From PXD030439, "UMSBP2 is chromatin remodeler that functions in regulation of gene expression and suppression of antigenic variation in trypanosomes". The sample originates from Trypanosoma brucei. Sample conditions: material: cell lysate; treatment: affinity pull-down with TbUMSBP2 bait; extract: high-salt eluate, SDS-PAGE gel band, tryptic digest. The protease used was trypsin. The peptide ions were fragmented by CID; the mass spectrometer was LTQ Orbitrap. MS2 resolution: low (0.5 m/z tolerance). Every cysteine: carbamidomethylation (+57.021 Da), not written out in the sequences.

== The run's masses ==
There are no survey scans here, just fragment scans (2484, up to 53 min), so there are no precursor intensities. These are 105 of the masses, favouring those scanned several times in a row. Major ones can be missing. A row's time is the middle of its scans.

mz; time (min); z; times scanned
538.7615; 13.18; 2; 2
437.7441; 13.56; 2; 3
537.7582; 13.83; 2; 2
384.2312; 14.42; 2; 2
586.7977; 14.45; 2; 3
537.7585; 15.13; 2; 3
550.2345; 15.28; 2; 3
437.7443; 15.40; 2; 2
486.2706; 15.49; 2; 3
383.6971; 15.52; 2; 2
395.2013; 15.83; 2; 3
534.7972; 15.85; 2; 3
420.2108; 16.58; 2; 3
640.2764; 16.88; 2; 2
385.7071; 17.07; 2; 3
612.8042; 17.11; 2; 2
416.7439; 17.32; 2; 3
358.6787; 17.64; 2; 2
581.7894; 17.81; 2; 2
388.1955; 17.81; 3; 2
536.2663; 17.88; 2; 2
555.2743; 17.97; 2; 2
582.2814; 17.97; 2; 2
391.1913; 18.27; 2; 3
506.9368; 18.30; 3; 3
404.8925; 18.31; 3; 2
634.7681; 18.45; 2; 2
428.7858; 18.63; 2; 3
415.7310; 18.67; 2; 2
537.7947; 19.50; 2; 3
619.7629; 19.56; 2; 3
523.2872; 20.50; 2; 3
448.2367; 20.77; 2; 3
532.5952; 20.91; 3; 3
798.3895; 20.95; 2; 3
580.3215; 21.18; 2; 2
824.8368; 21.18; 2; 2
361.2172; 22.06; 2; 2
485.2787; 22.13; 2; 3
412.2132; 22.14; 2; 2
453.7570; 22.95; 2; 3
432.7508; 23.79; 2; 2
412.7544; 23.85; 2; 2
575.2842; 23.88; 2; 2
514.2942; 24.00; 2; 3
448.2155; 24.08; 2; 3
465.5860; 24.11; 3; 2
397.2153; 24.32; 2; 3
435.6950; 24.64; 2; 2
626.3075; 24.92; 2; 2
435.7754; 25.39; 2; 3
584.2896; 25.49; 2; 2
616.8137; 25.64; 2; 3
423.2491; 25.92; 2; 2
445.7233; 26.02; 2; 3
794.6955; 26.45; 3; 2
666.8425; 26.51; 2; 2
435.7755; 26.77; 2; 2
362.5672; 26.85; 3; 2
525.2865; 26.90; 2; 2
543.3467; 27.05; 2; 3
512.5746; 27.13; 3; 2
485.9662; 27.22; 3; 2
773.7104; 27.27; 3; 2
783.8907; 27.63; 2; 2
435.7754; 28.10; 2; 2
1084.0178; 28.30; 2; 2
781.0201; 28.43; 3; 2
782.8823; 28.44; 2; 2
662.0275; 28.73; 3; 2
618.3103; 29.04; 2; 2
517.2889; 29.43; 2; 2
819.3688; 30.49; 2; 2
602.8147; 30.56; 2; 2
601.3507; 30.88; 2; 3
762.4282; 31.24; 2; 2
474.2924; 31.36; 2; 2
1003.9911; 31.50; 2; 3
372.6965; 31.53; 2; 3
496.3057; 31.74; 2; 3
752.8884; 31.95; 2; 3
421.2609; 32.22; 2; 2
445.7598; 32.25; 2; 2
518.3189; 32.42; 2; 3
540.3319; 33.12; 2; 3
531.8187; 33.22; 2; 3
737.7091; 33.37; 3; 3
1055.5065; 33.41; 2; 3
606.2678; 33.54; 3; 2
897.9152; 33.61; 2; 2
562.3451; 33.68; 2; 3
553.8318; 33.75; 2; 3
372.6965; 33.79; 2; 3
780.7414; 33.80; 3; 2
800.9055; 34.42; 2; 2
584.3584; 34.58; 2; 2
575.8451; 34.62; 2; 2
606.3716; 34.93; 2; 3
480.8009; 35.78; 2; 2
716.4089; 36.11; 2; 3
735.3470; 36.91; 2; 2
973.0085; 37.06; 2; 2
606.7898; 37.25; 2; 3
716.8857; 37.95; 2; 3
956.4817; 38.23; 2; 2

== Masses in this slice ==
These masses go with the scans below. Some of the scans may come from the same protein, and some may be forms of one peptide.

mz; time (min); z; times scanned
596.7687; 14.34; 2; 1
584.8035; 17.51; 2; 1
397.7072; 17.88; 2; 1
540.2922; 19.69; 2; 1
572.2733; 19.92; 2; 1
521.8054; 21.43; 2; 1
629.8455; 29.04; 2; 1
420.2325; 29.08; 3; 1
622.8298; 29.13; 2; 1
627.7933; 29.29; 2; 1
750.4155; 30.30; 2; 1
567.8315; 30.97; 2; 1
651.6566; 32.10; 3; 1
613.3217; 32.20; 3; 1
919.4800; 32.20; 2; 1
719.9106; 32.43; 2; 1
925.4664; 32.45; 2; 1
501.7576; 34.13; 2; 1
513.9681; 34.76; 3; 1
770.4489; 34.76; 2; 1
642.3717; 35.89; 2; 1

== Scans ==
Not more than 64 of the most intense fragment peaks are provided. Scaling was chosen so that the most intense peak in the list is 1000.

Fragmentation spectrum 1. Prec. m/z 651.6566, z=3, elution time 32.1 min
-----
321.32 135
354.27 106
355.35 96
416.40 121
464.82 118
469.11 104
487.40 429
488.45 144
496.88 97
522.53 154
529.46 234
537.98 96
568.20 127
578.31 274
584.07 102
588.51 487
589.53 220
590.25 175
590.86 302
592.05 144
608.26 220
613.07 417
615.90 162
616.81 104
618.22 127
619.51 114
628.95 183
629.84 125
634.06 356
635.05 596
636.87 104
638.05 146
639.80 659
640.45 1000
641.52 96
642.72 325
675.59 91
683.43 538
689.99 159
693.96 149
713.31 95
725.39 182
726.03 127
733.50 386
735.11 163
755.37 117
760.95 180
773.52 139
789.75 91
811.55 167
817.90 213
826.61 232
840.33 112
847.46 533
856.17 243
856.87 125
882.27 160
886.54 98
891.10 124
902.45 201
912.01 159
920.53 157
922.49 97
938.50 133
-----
Putative peptide: IEDIHQWEENATAQIR
Confidence: high
Runners-up: none
Source protein: Retrotransposon hot spot (RHS) protein, putative (3B10.95, Q584N3)
Interpreted peaks:
416.40	y3
487.40	y4
488.45	y4 M+1
588.51	y5
589.53	y5 M+1
590.86	b9^2
608.26	b5
683.43	b11^2
773.52	y7
856.17	y14^2
902.45	y8
920.53	y15^2
922.49	b7

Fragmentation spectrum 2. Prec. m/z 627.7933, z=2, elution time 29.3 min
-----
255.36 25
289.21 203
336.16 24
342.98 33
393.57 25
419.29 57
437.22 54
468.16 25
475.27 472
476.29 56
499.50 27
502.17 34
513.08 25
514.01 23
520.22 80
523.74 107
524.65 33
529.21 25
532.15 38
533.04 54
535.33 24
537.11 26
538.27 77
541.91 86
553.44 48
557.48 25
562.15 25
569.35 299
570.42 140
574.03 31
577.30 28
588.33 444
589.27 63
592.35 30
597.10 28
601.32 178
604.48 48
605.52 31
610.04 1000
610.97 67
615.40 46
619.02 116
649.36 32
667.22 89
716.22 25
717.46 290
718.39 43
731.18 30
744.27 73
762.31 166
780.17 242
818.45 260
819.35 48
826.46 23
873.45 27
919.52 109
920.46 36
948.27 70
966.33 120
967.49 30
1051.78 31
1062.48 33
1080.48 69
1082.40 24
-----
Putative peptide: GDYTTELWNR
Confidence: high
Runners-up: none
Source protein: Retrotransposon hot spot (RHS) protein, putative (3B10.95, Q584N3)
Interpreted peaks:
289.21	y2
336.16	b3
419.29	b4-H2O
437.22	b4
475.27	y3
476.29	y3 M+1
520.22	b5-H2O
538.27	b5
541.91	y8^2
588.33	y4
589.27	y4 M+1
619.02	precursor-H2O^2
649.36	b6-H2O
667.22	b6
717.46	y5
718.39	y5 M+1
762.31	b7-H2O
818.45	y6
819.35	y6 M+1
919.52	y7
920.46	y7 M+1
966.33	b8
967.49	b8 M+1
1062.48	b9-H2O
1080.48	b9

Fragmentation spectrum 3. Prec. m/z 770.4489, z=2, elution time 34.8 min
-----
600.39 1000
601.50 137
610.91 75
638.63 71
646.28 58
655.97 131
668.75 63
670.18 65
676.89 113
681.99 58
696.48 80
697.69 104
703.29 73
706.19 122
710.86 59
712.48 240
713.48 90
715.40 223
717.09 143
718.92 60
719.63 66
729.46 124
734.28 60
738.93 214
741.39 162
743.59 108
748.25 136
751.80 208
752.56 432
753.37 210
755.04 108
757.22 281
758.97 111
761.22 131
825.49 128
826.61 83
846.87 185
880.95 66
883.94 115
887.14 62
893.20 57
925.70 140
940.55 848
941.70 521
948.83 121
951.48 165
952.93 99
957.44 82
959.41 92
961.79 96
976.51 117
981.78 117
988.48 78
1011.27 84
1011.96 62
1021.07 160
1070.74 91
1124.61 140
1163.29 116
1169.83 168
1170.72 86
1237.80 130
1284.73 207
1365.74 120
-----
Putative peptide: VRN[Deamidated]VLLEDALLQR
Confidence: high
Runners-up: none
Source protein: Retrotransposon hot spot (RHS) protein, putative (3B10.210, Q584M6)
Interpreted peaks:
600.39	y5
601.50	y5 M+1
696.48	b6
715.40	y6
825.49	b7
826.61	b7 M+1
940.55	b8
941.70	b8 M+1
957.44	y8
1070.74	y9
1124.61	b10
1169.83	y10
1170.72	y10 M+1
1237.80	b11
1284.73	y11
1365.74	b12

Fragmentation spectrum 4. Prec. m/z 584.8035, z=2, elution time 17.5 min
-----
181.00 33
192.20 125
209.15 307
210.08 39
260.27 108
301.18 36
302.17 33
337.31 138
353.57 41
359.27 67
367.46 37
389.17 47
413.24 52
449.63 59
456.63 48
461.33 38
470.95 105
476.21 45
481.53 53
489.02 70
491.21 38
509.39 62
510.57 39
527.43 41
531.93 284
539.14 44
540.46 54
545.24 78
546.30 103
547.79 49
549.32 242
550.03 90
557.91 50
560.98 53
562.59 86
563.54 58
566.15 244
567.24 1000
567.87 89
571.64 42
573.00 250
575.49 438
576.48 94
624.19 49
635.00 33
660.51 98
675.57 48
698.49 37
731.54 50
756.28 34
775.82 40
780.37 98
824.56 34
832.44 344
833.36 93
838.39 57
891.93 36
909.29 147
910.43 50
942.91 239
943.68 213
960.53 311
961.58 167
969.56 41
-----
Putative peptide: AHQTADGVELK
Confidence: high
Runners-up: none
Source protein: Retrotransposon hot spot (RHS) protein, putative (3B10.95, Q584N3)
Interpreted peaks:
209.15	b2
260.27	y2
337.31	b3
389.17	y3
491.21	b5-H2O
509.39	b5
527.43	y5-H2O
549.32	y10^2
575.49	precursor-H2O^2
660.51	y6
731.54	y7
780.37	b8
832.44	y8
833.36	y8 M+1
960.53	y9
961.58	y9 M+1

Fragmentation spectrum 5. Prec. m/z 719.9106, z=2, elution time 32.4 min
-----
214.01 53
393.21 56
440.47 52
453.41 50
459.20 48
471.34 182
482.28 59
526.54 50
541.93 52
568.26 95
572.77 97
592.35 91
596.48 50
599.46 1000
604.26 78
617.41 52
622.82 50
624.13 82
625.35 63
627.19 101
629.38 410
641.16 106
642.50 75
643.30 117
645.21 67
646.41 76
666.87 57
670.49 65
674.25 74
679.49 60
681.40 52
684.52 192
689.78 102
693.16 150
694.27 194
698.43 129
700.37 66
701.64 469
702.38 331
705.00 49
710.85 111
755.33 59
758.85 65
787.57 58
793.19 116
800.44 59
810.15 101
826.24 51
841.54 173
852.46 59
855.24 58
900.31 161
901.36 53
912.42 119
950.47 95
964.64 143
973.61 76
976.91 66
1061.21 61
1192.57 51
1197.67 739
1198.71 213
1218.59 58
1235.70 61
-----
Putative peptide: QIPCVLVGTPGIGK
Confidence: fairly high
Runners-up: none
Source protein: Retrotransposon hot spot (RHS) protein, putative (3B10.95, Q584N3)
Interpreted peaks:
471.34	y5
482.28	b4-NH3
599.46	y12^2
629.38	y7
694.27	b6-NH3
710.85	precursor-H2O^2
841.54	y9
950.47	b9-H2O
1197.67	y12
1198.71	y12 M+1
1218.59	b12-NH3
1235.70	b12

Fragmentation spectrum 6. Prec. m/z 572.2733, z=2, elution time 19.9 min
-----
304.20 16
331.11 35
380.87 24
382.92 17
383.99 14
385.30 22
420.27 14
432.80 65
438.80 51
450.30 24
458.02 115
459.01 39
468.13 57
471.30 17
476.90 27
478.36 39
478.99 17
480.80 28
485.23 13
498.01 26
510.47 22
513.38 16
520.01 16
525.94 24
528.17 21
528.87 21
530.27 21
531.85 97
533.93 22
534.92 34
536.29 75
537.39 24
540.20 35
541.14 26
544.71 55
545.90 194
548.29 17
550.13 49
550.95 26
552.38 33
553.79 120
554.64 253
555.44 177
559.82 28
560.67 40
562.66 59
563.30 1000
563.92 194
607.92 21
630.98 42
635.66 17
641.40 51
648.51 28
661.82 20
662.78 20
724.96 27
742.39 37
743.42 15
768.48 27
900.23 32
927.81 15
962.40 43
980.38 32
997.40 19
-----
Putative peptide: QDGTTYM[Oxidation]LAK
Confidence: medium
Runners-up: none
Source protein: Retrotransposon hot spot (RHS) protein, putative (3B10.95, Q584N3), if the peptide is right
Interpreted peaks:
385.30	b4-NH3
478.36	y4
563.30	precursor-H2O^2
641.40	y5
742.39	y6
743.42	y6 M+1
980.38	b9-NH3

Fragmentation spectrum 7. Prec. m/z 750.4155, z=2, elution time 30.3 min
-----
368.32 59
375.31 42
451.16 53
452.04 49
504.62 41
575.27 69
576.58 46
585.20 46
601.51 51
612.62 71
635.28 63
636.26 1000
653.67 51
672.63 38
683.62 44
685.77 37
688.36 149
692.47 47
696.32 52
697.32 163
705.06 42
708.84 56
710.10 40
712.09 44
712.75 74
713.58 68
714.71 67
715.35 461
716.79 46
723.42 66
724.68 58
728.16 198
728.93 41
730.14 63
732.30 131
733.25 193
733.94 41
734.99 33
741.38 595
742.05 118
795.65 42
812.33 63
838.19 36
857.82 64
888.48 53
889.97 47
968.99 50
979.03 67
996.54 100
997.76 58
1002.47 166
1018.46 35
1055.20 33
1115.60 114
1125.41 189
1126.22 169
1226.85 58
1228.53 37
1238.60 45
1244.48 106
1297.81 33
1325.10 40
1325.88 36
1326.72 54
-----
Putative peptide: VREINEALAEISR
Confidence: high
Runners-up: none
Source protein: Retrotransposon hot spot (RHS) protein, putative (3B10.95, Q584N3)
Interpreted peaks:
375.31	y3
575.27	y5
688.36	y6
723.42	b6-H2O
812.33	b7
888.48	y8
996.54	b9
1002.47	y9
1115.60	y10
1125.41	b10
1126.22	b10 M+1
1238.60	b11
1244.48	y11

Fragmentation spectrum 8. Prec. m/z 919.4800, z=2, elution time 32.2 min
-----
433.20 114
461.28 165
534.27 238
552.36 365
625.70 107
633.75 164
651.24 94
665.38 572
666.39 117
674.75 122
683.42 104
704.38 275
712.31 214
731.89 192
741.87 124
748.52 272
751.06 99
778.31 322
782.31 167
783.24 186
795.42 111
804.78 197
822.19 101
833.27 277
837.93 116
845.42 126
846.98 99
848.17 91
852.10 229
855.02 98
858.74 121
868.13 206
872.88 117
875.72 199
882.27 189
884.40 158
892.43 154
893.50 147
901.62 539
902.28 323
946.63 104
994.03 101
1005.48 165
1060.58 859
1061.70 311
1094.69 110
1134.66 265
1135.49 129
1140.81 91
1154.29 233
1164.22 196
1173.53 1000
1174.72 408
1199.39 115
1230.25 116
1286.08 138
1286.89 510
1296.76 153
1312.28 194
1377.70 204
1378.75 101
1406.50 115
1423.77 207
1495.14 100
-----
Putative peptide: ITEAHIINLENEWQK
Confidence: high
Runners-up: none
Source protein: Retrotransposon hot spot (RHS) protein, putative (3B10.95, Q584N3)
Interpreted peaks:
461.28	y3
534.27	b5-H2O
552.36	b5
665.38	b6
666.39	b6 M+1
704.38	y5
833.27	y6
892.43	b8
946.63	y7
1005.48	b9
1060.58	y8
1061.70	y8 M+1
1134.66	b10
1135.49	b10 M+1
1173.53	y9
1174.72	y9 M+1
1286.89	y10
1377.70	b12
1378.75	b12 M+1
1423.77	y11

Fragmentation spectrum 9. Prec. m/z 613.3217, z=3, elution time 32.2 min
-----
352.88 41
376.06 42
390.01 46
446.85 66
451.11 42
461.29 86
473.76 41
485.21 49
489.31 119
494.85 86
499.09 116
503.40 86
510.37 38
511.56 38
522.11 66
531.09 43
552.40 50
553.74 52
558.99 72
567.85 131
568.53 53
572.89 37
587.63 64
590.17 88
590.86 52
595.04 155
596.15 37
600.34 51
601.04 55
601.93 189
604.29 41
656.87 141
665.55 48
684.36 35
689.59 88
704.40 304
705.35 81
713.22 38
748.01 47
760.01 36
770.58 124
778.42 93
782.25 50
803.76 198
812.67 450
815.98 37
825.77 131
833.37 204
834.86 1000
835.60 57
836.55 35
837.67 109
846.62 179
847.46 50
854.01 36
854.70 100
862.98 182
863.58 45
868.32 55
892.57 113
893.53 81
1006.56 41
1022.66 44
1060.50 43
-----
Same neutral mass as scan 8, at another charge and at about the same time. The peaks in common include scan 8's b5, b8, y3, y5, y6 and y8.
Putative peptide: ITEAHIINLENEWQK
Confidence: high
Runners-up: none
Source protein: Retrotransposon hot spot (RHS) protein, putative (3B10.95, Q584N3)
Interpreted peaks:
446.85	b8^2
461.29	y3
473.76	y7^2
499.09	y12^3
503.40	b9^2
552.40	b5
567.85	b10^2
590.17	y4
689.59	b12^2
704.40	y5
705.35	y5 M+1
748.01	y12^2
778.42	b7
812.67	y13^2
833.37	y6
837.67	b14-H2O^2
846.62	b14^2
862.98	y14^2
892.57	b8
893.53	b8 M+1
1060.50	y8

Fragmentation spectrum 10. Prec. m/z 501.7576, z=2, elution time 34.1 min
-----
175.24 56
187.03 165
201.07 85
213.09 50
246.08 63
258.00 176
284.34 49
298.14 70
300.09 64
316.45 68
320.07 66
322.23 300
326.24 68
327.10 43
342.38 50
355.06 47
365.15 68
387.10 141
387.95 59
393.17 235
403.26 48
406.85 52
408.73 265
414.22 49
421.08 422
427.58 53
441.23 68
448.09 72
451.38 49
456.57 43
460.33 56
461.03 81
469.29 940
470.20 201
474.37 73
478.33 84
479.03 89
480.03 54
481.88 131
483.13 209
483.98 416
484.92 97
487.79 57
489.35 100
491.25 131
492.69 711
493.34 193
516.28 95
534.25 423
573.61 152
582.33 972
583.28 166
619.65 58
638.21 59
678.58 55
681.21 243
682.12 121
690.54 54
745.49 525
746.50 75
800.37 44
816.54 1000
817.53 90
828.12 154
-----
Putative peptide: GEAYIFFR
Confidence: high
Runners-up: none
Source protein: a variant or close relative of Retrotransposon hot spot (RHS) protein, putative (3B10.95, Q584N3)
Interpreted peaks:
175.24	y1
187.03	b2
258.00	b3
322.23	y2
393.17	a4
403.26	b4-H2O
408.73	y6^2
421.08	b4
469.29	y3
470.20	y3 M+1
492.69	precursor-H2O^2
516.28	b5-H2O
534.25	b5
582.33	y4
583.28	y4 M+1
681.21	b6
682.12	b6 M+1
745.49	y5
746.50	y5 M+1
800.37	a7
816.54	y6
817.53	y6 M+1

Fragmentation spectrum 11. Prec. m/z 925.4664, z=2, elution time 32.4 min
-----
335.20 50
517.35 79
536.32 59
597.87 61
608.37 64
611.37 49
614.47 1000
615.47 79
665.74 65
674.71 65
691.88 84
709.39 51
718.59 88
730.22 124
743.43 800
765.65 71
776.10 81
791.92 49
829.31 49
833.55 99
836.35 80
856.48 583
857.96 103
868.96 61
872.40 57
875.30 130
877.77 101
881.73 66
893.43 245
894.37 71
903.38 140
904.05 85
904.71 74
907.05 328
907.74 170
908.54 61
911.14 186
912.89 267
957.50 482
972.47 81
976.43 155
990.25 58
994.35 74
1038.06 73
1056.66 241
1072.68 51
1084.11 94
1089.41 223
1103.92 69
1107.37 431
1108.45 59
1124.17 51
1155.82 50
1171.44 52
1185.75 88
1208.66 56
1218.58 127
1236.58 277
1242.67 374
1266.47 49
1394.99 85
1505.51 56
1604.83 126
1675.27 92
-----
Putative peptide: YSDELGEVTLEPTAVAR
Confidence: high
Runners-up: none
Source protein: oxoglutarate dehydrogenase (succinyl-transferring) (Tb11.01.1740, Q383T1)
Interpreted peaks:
517.35	y5
608.37	b5
614.47	y6
615.47	y6 M+1
743.43	y7
856.48	y8
893.43	b8
894.37	b8 M+1
957.50	y9
976.43	b9-H2O
994.35	b9
1056.66	y10
1107.37	b10
1108.45	b10 M+1
1185.75	y11
1208.66	a11
1218.58	b11-H2O
1236.58	b11
1242.67	y12
1604.83	b15

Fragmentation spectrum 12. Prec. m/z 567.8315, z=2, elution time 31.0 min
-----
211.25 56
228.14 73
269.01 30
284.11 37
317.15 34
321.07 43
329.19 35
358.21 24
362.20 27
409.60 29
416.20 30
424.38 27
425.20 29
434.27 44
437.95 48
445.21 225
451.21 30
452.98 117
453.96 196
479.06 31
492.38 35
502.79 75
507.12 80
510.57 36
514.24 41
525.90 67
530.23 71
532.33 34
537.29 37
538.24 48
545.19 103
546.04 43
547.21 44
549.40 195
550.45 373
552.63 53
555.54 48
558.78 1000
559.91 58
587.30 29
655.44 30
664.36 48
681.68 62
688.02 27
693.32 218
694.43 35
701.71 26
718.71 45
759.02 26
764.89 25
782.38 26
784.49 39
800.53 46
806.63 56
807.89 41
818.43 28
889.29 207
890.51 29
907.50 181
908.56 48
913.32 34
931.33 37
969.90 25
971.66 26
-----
Putative peptide: LNTLYNVIGK
Confidence: high
Runners-up: none
Source protein: oxoglutarate dehydrogenase (succinyl-transferring) (Tb11.01.1740, Q383T1)
Interpreted peaks:
228.14	b2
317.15	y3
329.19	b3
416.20	y4
425.20	b4-NH3
445.21	y8-H2O^2
530.23	y5
558.78	precursor-H2O^2
587.30	b5-H2O
693.32	y6
694.43	y6 M+1
818.43	b7
907.50	y8
908.56	y8 M+1

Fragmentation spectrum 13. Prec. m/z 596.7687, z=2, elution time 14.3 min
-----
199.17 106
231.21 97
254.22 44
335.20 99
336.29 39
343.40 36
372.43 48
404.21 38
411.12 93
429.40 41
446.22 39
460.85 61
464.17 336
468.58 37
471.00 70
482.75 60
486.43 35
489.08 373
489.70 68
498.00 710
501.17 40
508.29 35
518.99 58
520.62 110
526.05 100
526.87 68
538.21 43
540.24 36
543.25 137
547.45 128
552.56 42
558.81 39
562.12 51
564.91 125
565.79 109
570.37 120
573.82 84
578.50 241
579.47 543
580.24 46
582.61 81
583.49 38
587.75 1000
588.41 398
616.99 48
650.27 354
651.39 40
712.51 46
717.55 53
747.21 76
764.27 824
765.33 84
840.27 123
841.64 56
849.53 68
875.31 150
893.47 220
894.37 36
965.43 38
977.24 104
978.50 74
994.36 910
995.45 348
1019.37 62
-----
Putative peptide: VVTENGEECR
Confidence: high
Runners-up: none
Source protein: Retrotransposon hot spot (RHS) protein, putative (3B10.95, Q584N3)
Interpreted peaks:
199.17	b2
335.20	y2
411.12	b4-H2O
446.22	y3-H2O
464.17	y3
498.00	y8^2
543.25	b5
547.45	y9^2
587.75	precursor-H2O^2
650.27	y5
651.39	y5 M+1
747.21	y6-NH3
764.27	y6
765.33	y6 M+1
840.27	b8-H2O
875.31	y7-H2O
893.47	y7
894.37	y7 M+1
994.36	y8
995.45	y8 M+1

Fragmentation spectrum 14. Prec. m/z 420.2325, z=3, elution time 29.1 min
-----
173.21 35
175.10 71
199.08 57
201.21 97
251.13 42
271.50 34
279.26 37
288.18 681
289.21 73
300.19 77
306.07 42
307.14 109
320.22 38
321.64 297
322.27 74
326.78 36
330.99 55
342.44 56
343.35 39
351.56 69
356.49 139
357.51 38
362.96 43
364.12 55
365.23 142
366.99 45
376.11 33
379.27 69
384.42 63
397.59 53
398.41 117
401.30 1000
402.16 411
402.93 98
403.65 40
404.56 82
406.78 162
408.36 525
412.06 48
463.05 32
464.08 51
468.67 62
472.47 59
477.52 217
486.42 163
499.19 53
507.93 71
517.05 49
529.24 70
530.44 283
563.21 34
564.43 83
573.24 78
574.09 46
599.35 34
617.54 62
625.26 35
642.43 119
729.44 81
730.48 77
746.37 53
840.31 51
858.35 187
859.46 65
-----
Putative peptide: LLHYDSELLR
Confidence: high
Runners-up: none
Source protein: Retrotransposon hot spot (RHS) protein, putative (3B10.95, Q584N3)
Interpreted peaks:
175.10	y1
201.21	y3^2
288.18	y2
321.64	b5^2
356.49	b6-H2O^2
365.23	b6^2
401.30	y3
477.52	b8-H2O^2
486.42	b8^2
530.44	y4
564.43	y9-H2O^2
617.54	y5
642.43	b5
729.44	b6
858.35	b7
859.46	b7 M+1

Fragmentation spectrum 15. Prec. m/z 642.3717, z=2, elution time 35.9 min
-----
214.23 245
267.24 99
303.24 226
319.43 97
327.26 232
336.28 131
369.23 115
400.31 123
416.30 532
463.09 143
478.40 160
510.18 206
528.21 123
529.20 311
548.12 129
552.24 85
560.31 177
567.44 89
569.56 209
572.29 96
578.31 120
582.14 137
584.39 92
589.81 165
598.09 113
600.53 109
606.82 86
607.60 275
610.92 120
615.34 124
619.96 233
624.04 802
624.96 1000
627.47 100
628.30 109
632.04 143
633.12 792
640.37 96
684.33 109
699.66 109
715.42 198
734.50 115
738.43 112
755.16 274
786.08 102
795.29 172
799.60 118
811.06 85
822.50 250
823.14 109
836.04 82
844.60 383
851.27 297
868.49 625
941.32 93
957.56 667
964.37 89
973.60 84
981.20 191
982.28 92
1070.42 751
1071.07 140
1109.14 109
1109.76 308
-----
Against scan 3, this peptide measures about 256.15 Da lighter. The peaks in common include that scan's y5, y6, y8 and y9. Moved by the same mass: that scan's b8 to 684.33 (b6 here), b10 to 868.49 (b8 here), b12 to 1109.76 (b10 here).
Putative peptide: NVLLEDALLQR
Confidence: high
Runners-up: none
Source protein: Retrotransposon hot spot (RHS) protein, putative (3B10.210, Q584M6)
Interpreted peaks:
214.23	b2
303.24	y2
327.26	b3
416.30	y3
529.20	y4
552.24	b5-NH3
600.53	y5
633.12	precursor-H2O^2
684.33	b6
715.42	y6
738.43	b7-NH3
844.60	y7
868.49	b8
957.56	y8
1070.42	y9
1109.76	b10

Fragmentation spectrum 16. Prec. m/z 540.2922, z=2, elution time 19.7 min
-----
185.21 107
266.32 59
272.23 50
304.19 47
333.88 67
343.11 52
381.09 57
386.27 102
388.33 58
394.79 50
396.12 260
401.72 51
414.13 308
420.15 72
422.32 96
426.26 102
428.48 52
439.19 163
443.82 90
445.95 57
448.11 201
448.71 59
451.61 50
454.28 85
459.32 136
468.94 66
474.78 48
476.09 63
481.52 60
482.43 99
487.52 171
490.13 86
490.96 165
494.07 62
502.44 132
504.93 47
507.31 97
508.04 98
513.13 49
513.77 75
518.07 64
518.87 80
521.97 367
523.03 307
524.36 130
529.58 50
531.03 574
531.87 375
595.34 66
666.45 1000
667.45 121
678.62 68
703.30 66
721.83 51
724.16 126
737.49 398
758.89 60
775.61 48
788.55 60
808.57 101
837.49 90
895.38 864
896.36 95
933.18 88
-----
Putative peptide: AISAAPSTAYK
Confidence: high
Runners-up: none
Source protein: oxoglutarate dehydrogenase (succinyl-transferring) (Tb11.01.1740, Q383T1)
Interpreted peaks:
185.21	b2
272.23	b3
333.88	y6^2
343.11	b4
414.13	b5
482.43	y4
504.93	y10^2
531.03	precursor-H2O^2
666.45	y6
667.45	y6 M+1
737.49	y7
808.57	y8
895.38	y9
896.36	y9 M+1

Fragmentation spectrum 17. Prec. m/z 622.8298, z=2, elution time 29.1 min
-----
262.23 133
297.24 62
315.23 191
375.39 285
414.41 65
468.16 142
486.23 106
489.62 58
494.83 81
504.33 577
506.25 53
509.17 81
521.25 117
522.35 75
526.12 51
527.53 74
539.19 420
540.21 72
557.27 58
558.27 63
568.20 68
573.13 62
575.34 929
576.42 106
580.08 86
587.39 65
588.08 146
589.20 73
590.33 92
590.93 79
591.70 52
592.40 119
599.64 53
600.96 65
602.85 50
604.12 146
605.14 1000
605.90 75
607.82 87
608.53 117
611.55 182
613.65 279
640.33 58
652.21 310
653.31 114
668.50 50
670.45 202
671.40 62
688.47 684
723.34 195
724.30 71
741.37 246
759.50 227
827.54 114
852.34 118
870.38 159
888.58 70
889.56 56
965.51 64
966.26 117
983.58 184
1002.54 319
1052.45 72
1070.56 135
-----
Relative to scan 7, this peptide measures about 255.17 Da lighter. Shared peaks include scan 7's y3, y5, y6, y8 and y9. Moved by the same mass: scan 7's b7 to 557.27 (b5 here), b9 to 741.37 (b7 here), b10 to 870.38 (b8 here), b11 to 983.58 (b9 here).
Putative peptide: EINEALAEISR
Confidence: high
Runners-up: none
Source protein: Retrotransposon hot spot (RHS) protein, putative (3B10.95, Q584N3)
Interpreted peaks:
262.23	y2
375.39	y3
468.16	b4-H2O
486.23	b4
504.33	y4
557.27	b5
575.34	y5
576.42	y5 M+1
670.45	b6 or y6-H2O
688.47	y6
723.34	b7-H2O
724.30	b7-H2O M+1
741.37	b7
759.50	y7
870.38	b8
888.58	y8
965.51	b9-H2O
983.58	b9
1002.54	y9
1070.56	b10

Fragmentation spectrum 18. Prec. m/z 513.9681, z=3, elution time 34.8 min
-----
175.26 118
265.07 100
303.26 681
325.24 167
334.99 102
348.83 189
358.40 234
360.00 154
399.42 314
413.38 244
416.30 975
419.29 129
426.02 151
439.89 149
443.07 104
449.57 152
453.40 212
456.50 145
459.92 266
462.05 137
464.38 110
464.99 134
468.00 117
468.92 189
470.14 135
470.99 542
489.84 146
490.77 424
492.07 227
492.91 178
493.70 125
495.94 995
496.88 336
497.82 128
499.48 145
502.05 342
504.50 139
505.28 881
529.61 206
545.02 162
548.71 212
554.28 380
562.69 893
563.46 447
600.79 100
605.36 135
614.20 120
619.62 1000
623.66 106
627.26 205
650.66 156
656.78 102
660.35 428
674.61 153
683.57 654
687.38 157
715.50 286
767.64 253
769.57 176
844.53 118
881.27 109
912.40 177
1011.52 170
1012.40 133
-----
Against scan 15, the neutral mass is about 256.15 Da heavier. The peaks in common include scan 15's y2, y3, y4, y6 and y7.
Putative peptide: VRN[Deamidated]VLLEDALLQR
Confidence: fairly high
Runners-up: none
Source protein: Retrotransposon hot spot (RHS) protein, putative (3B10.210, Q584M6)
Interpreted peaks:
175.26	y1
303.26	y2
348.83	b6^2
358.40	y6^2
413.38	b7^2
416.30	y3
453.40	b4-NH3
470.99	b8^2
529.61	y4
562.69	b10^2
619.62	b11^2
674.61	b12-H2O^2
683.57	b12^2
715.50	y6
844.53	y7
1011.52	b9
1012.40	b9 M+1

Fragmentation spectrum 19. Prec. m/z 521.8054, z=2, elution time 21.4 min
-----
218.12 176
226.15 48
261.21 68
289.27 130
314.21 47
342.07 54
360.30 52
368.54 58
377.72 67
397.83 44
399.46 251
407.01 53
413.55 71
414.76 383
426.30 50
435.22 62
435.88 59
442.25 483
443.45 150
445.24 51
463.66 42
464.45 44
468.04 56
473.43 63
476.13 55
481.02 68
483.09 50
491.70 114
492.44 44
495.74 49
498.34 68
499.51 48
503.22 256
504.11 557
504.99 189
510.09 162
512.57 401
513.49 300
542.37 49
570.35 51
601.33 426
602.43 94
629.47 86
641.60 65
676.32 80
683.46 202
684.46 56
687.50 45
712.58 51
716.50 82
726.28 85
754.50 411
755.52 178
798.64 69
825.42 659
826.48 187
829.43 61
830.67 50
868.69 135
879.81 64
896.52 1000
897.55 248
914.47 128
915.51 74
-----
Putative peptide: GRLDGALAAAK
Confidence: high
Runners-up: none
Source protein: Retrotransposon hot spot (RHS) protein, putative (3B10.210, Q584M6)
Interpreted peaks:
218.12	y2
289.27	y3
360.30	y4
442.25	b4
473.43	y5
512.57	precursor-H2O^2
570.35	b6
601.33	y7
602.43	y7 M+1
683.46	b7
684.46	b7 M+1
716.50	y8
754.50	b8
755.52	b8 M+1
825.42	b9
826.48	b9 M+1
829.43	y9
896.52	b10
897.55	b10 M+1

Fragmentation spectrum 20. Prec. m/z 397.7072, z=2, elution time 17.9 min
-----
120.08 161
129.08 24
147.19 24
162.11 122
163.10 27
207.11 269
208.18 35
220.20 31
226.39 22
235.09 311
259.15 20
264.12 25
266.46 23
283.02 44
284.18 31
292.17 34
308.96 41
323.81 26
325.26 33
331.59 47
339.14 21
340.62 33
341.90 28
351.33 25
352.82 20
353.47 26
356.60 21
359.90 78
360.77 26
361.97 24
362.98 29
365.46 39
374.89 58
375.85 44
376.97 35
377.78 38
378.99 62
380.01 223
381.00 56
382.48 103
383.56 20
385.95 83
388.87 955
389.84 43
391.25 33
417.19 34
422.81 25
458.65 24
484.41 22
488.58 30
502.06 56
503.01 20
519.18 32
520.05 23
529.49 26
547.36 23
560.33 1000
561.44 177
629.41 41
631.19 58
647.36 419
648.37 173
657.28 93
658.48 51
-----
Putative peptide: no reliable match

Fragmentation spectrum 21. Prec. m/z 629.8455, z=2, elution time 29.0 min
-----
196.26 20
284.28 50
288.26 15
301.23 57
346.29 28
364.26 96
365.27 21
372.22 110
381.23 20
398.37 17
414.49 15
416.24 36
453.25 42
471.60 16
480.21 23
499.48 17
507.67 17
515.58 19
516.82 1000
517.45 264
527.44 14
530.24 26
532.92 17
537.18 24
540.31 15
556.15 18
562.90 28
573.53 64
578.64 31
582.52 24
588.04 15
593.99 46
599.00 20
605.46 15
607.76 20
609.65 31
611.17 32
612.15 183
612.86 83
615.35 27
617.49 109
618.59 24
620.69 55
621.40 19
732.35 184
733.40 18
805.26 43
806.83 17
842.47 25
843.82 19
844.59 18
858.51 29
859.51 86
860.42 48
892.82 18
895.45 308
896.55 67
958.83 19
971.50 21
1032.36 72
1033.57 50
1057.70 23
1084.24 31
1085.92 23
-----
The same neutral mass as scan 14, in a different charge state and at about the same time. Shared peaks include scan 14's b7, y4 and y5.
Putative peptide: LLHYDSELLR
Confidence: high
Runners-up: none
Source protein: Retrotransposon hot spot (RHS) protein, putative (3B10.95, Q584N3)
Interpreted peaks:
346.29	b3-H2O
364.26	b3
365.27	b3 M+1
516.82	y8^2
530.24	y4
573.53	y9^2
617.49	y5
618.59	y5 M+1
732.35	y6
733.40	y6 M+1
858.51	b7
895.45	y7
896.55	y7 M+1
971.50	b8
1032.36	y8

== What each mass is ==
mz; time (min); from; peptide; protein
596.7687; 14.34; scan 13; VVTENGEECR; 3B10.95
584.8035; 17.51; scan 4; AHQTADGVELK; 3B10.95
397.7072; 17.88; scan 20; unassigned; -
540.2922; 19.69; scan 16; AISAAPSTAYK; oxoglutarate dehydrogenase (succinyl-transferring) (Q383T1)
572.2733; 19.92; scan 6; QDGTTYM[Oxidation]LAK (uncertain); 3B10.95, if the peptide is right
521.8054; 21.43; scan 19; GRLDGALAAAK; 3B10.210
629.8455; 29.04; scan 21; LLHYDSELLR; 3B10.95
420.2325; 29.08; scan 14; LLHYDSELLR; 3B10.95
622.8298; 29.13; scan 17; EINEALAEISR; 3B10.95
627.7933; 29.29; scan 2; GDYTTELWNR; 3B10.95
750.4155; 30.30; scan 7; VREINEALAEISR; 3B10.95
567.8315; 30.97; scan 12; LNTLYNVIGK; oxoglutarate dehydrogenase (succinyl-transferring) (Q383T1)
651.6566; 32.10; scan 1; IEDIHQWEENATAQIR; 3B10.95
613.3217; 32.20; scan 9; ITEAHIINLENEWQK; 3B10.95
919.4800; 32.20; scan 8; ITEAHIINLENEWQK; 3B10.95
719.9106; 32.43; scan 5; QIPCVLVGTPGIGK; 3B10.95
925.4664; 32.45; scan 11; YSDELGEVTLEPTAVAR; oxoglutarate dehydrogenase (succinyl-transferring) (Q383T1)
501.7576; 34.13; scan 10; GEAYIFFR; a variant or close relative of 3B10.95
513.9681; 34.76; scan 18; VRN[Deamidated]VLLEDALLQR; 3B10.210
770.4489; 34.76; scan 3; VRN[Deamidated]VLLEDALLQR; 3B10.210
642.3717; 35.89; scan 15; NVLLEDALLQR; 3B10.210

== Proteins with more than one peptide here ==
- Scans 1, 2, 4, 5, 7, 8, 9, 10, 13, 14, 17 and 21: 10 peptides of Retrotransposon hot spot (RHS) protein, putative (3B10.95, Q584N3) or of its close relatives. Scan 6 may belong here too.
- Scans 3, 15, 18 and 19: 3 peptides of Retrotransposon hot spot (RHS) protein, putative (3B10.210, Q584M6). These scans cover residues 67-79 and 178-188 of its 837 residues.
- Scans 11, 12 and 16: 3 peptides of oxoglutarate dehydrogenase (succinyl-transferring) (Tb11.01.1740, Q383T1). These scans cover residues 314-323, 596-612 and 979-989 of its 1005 residues.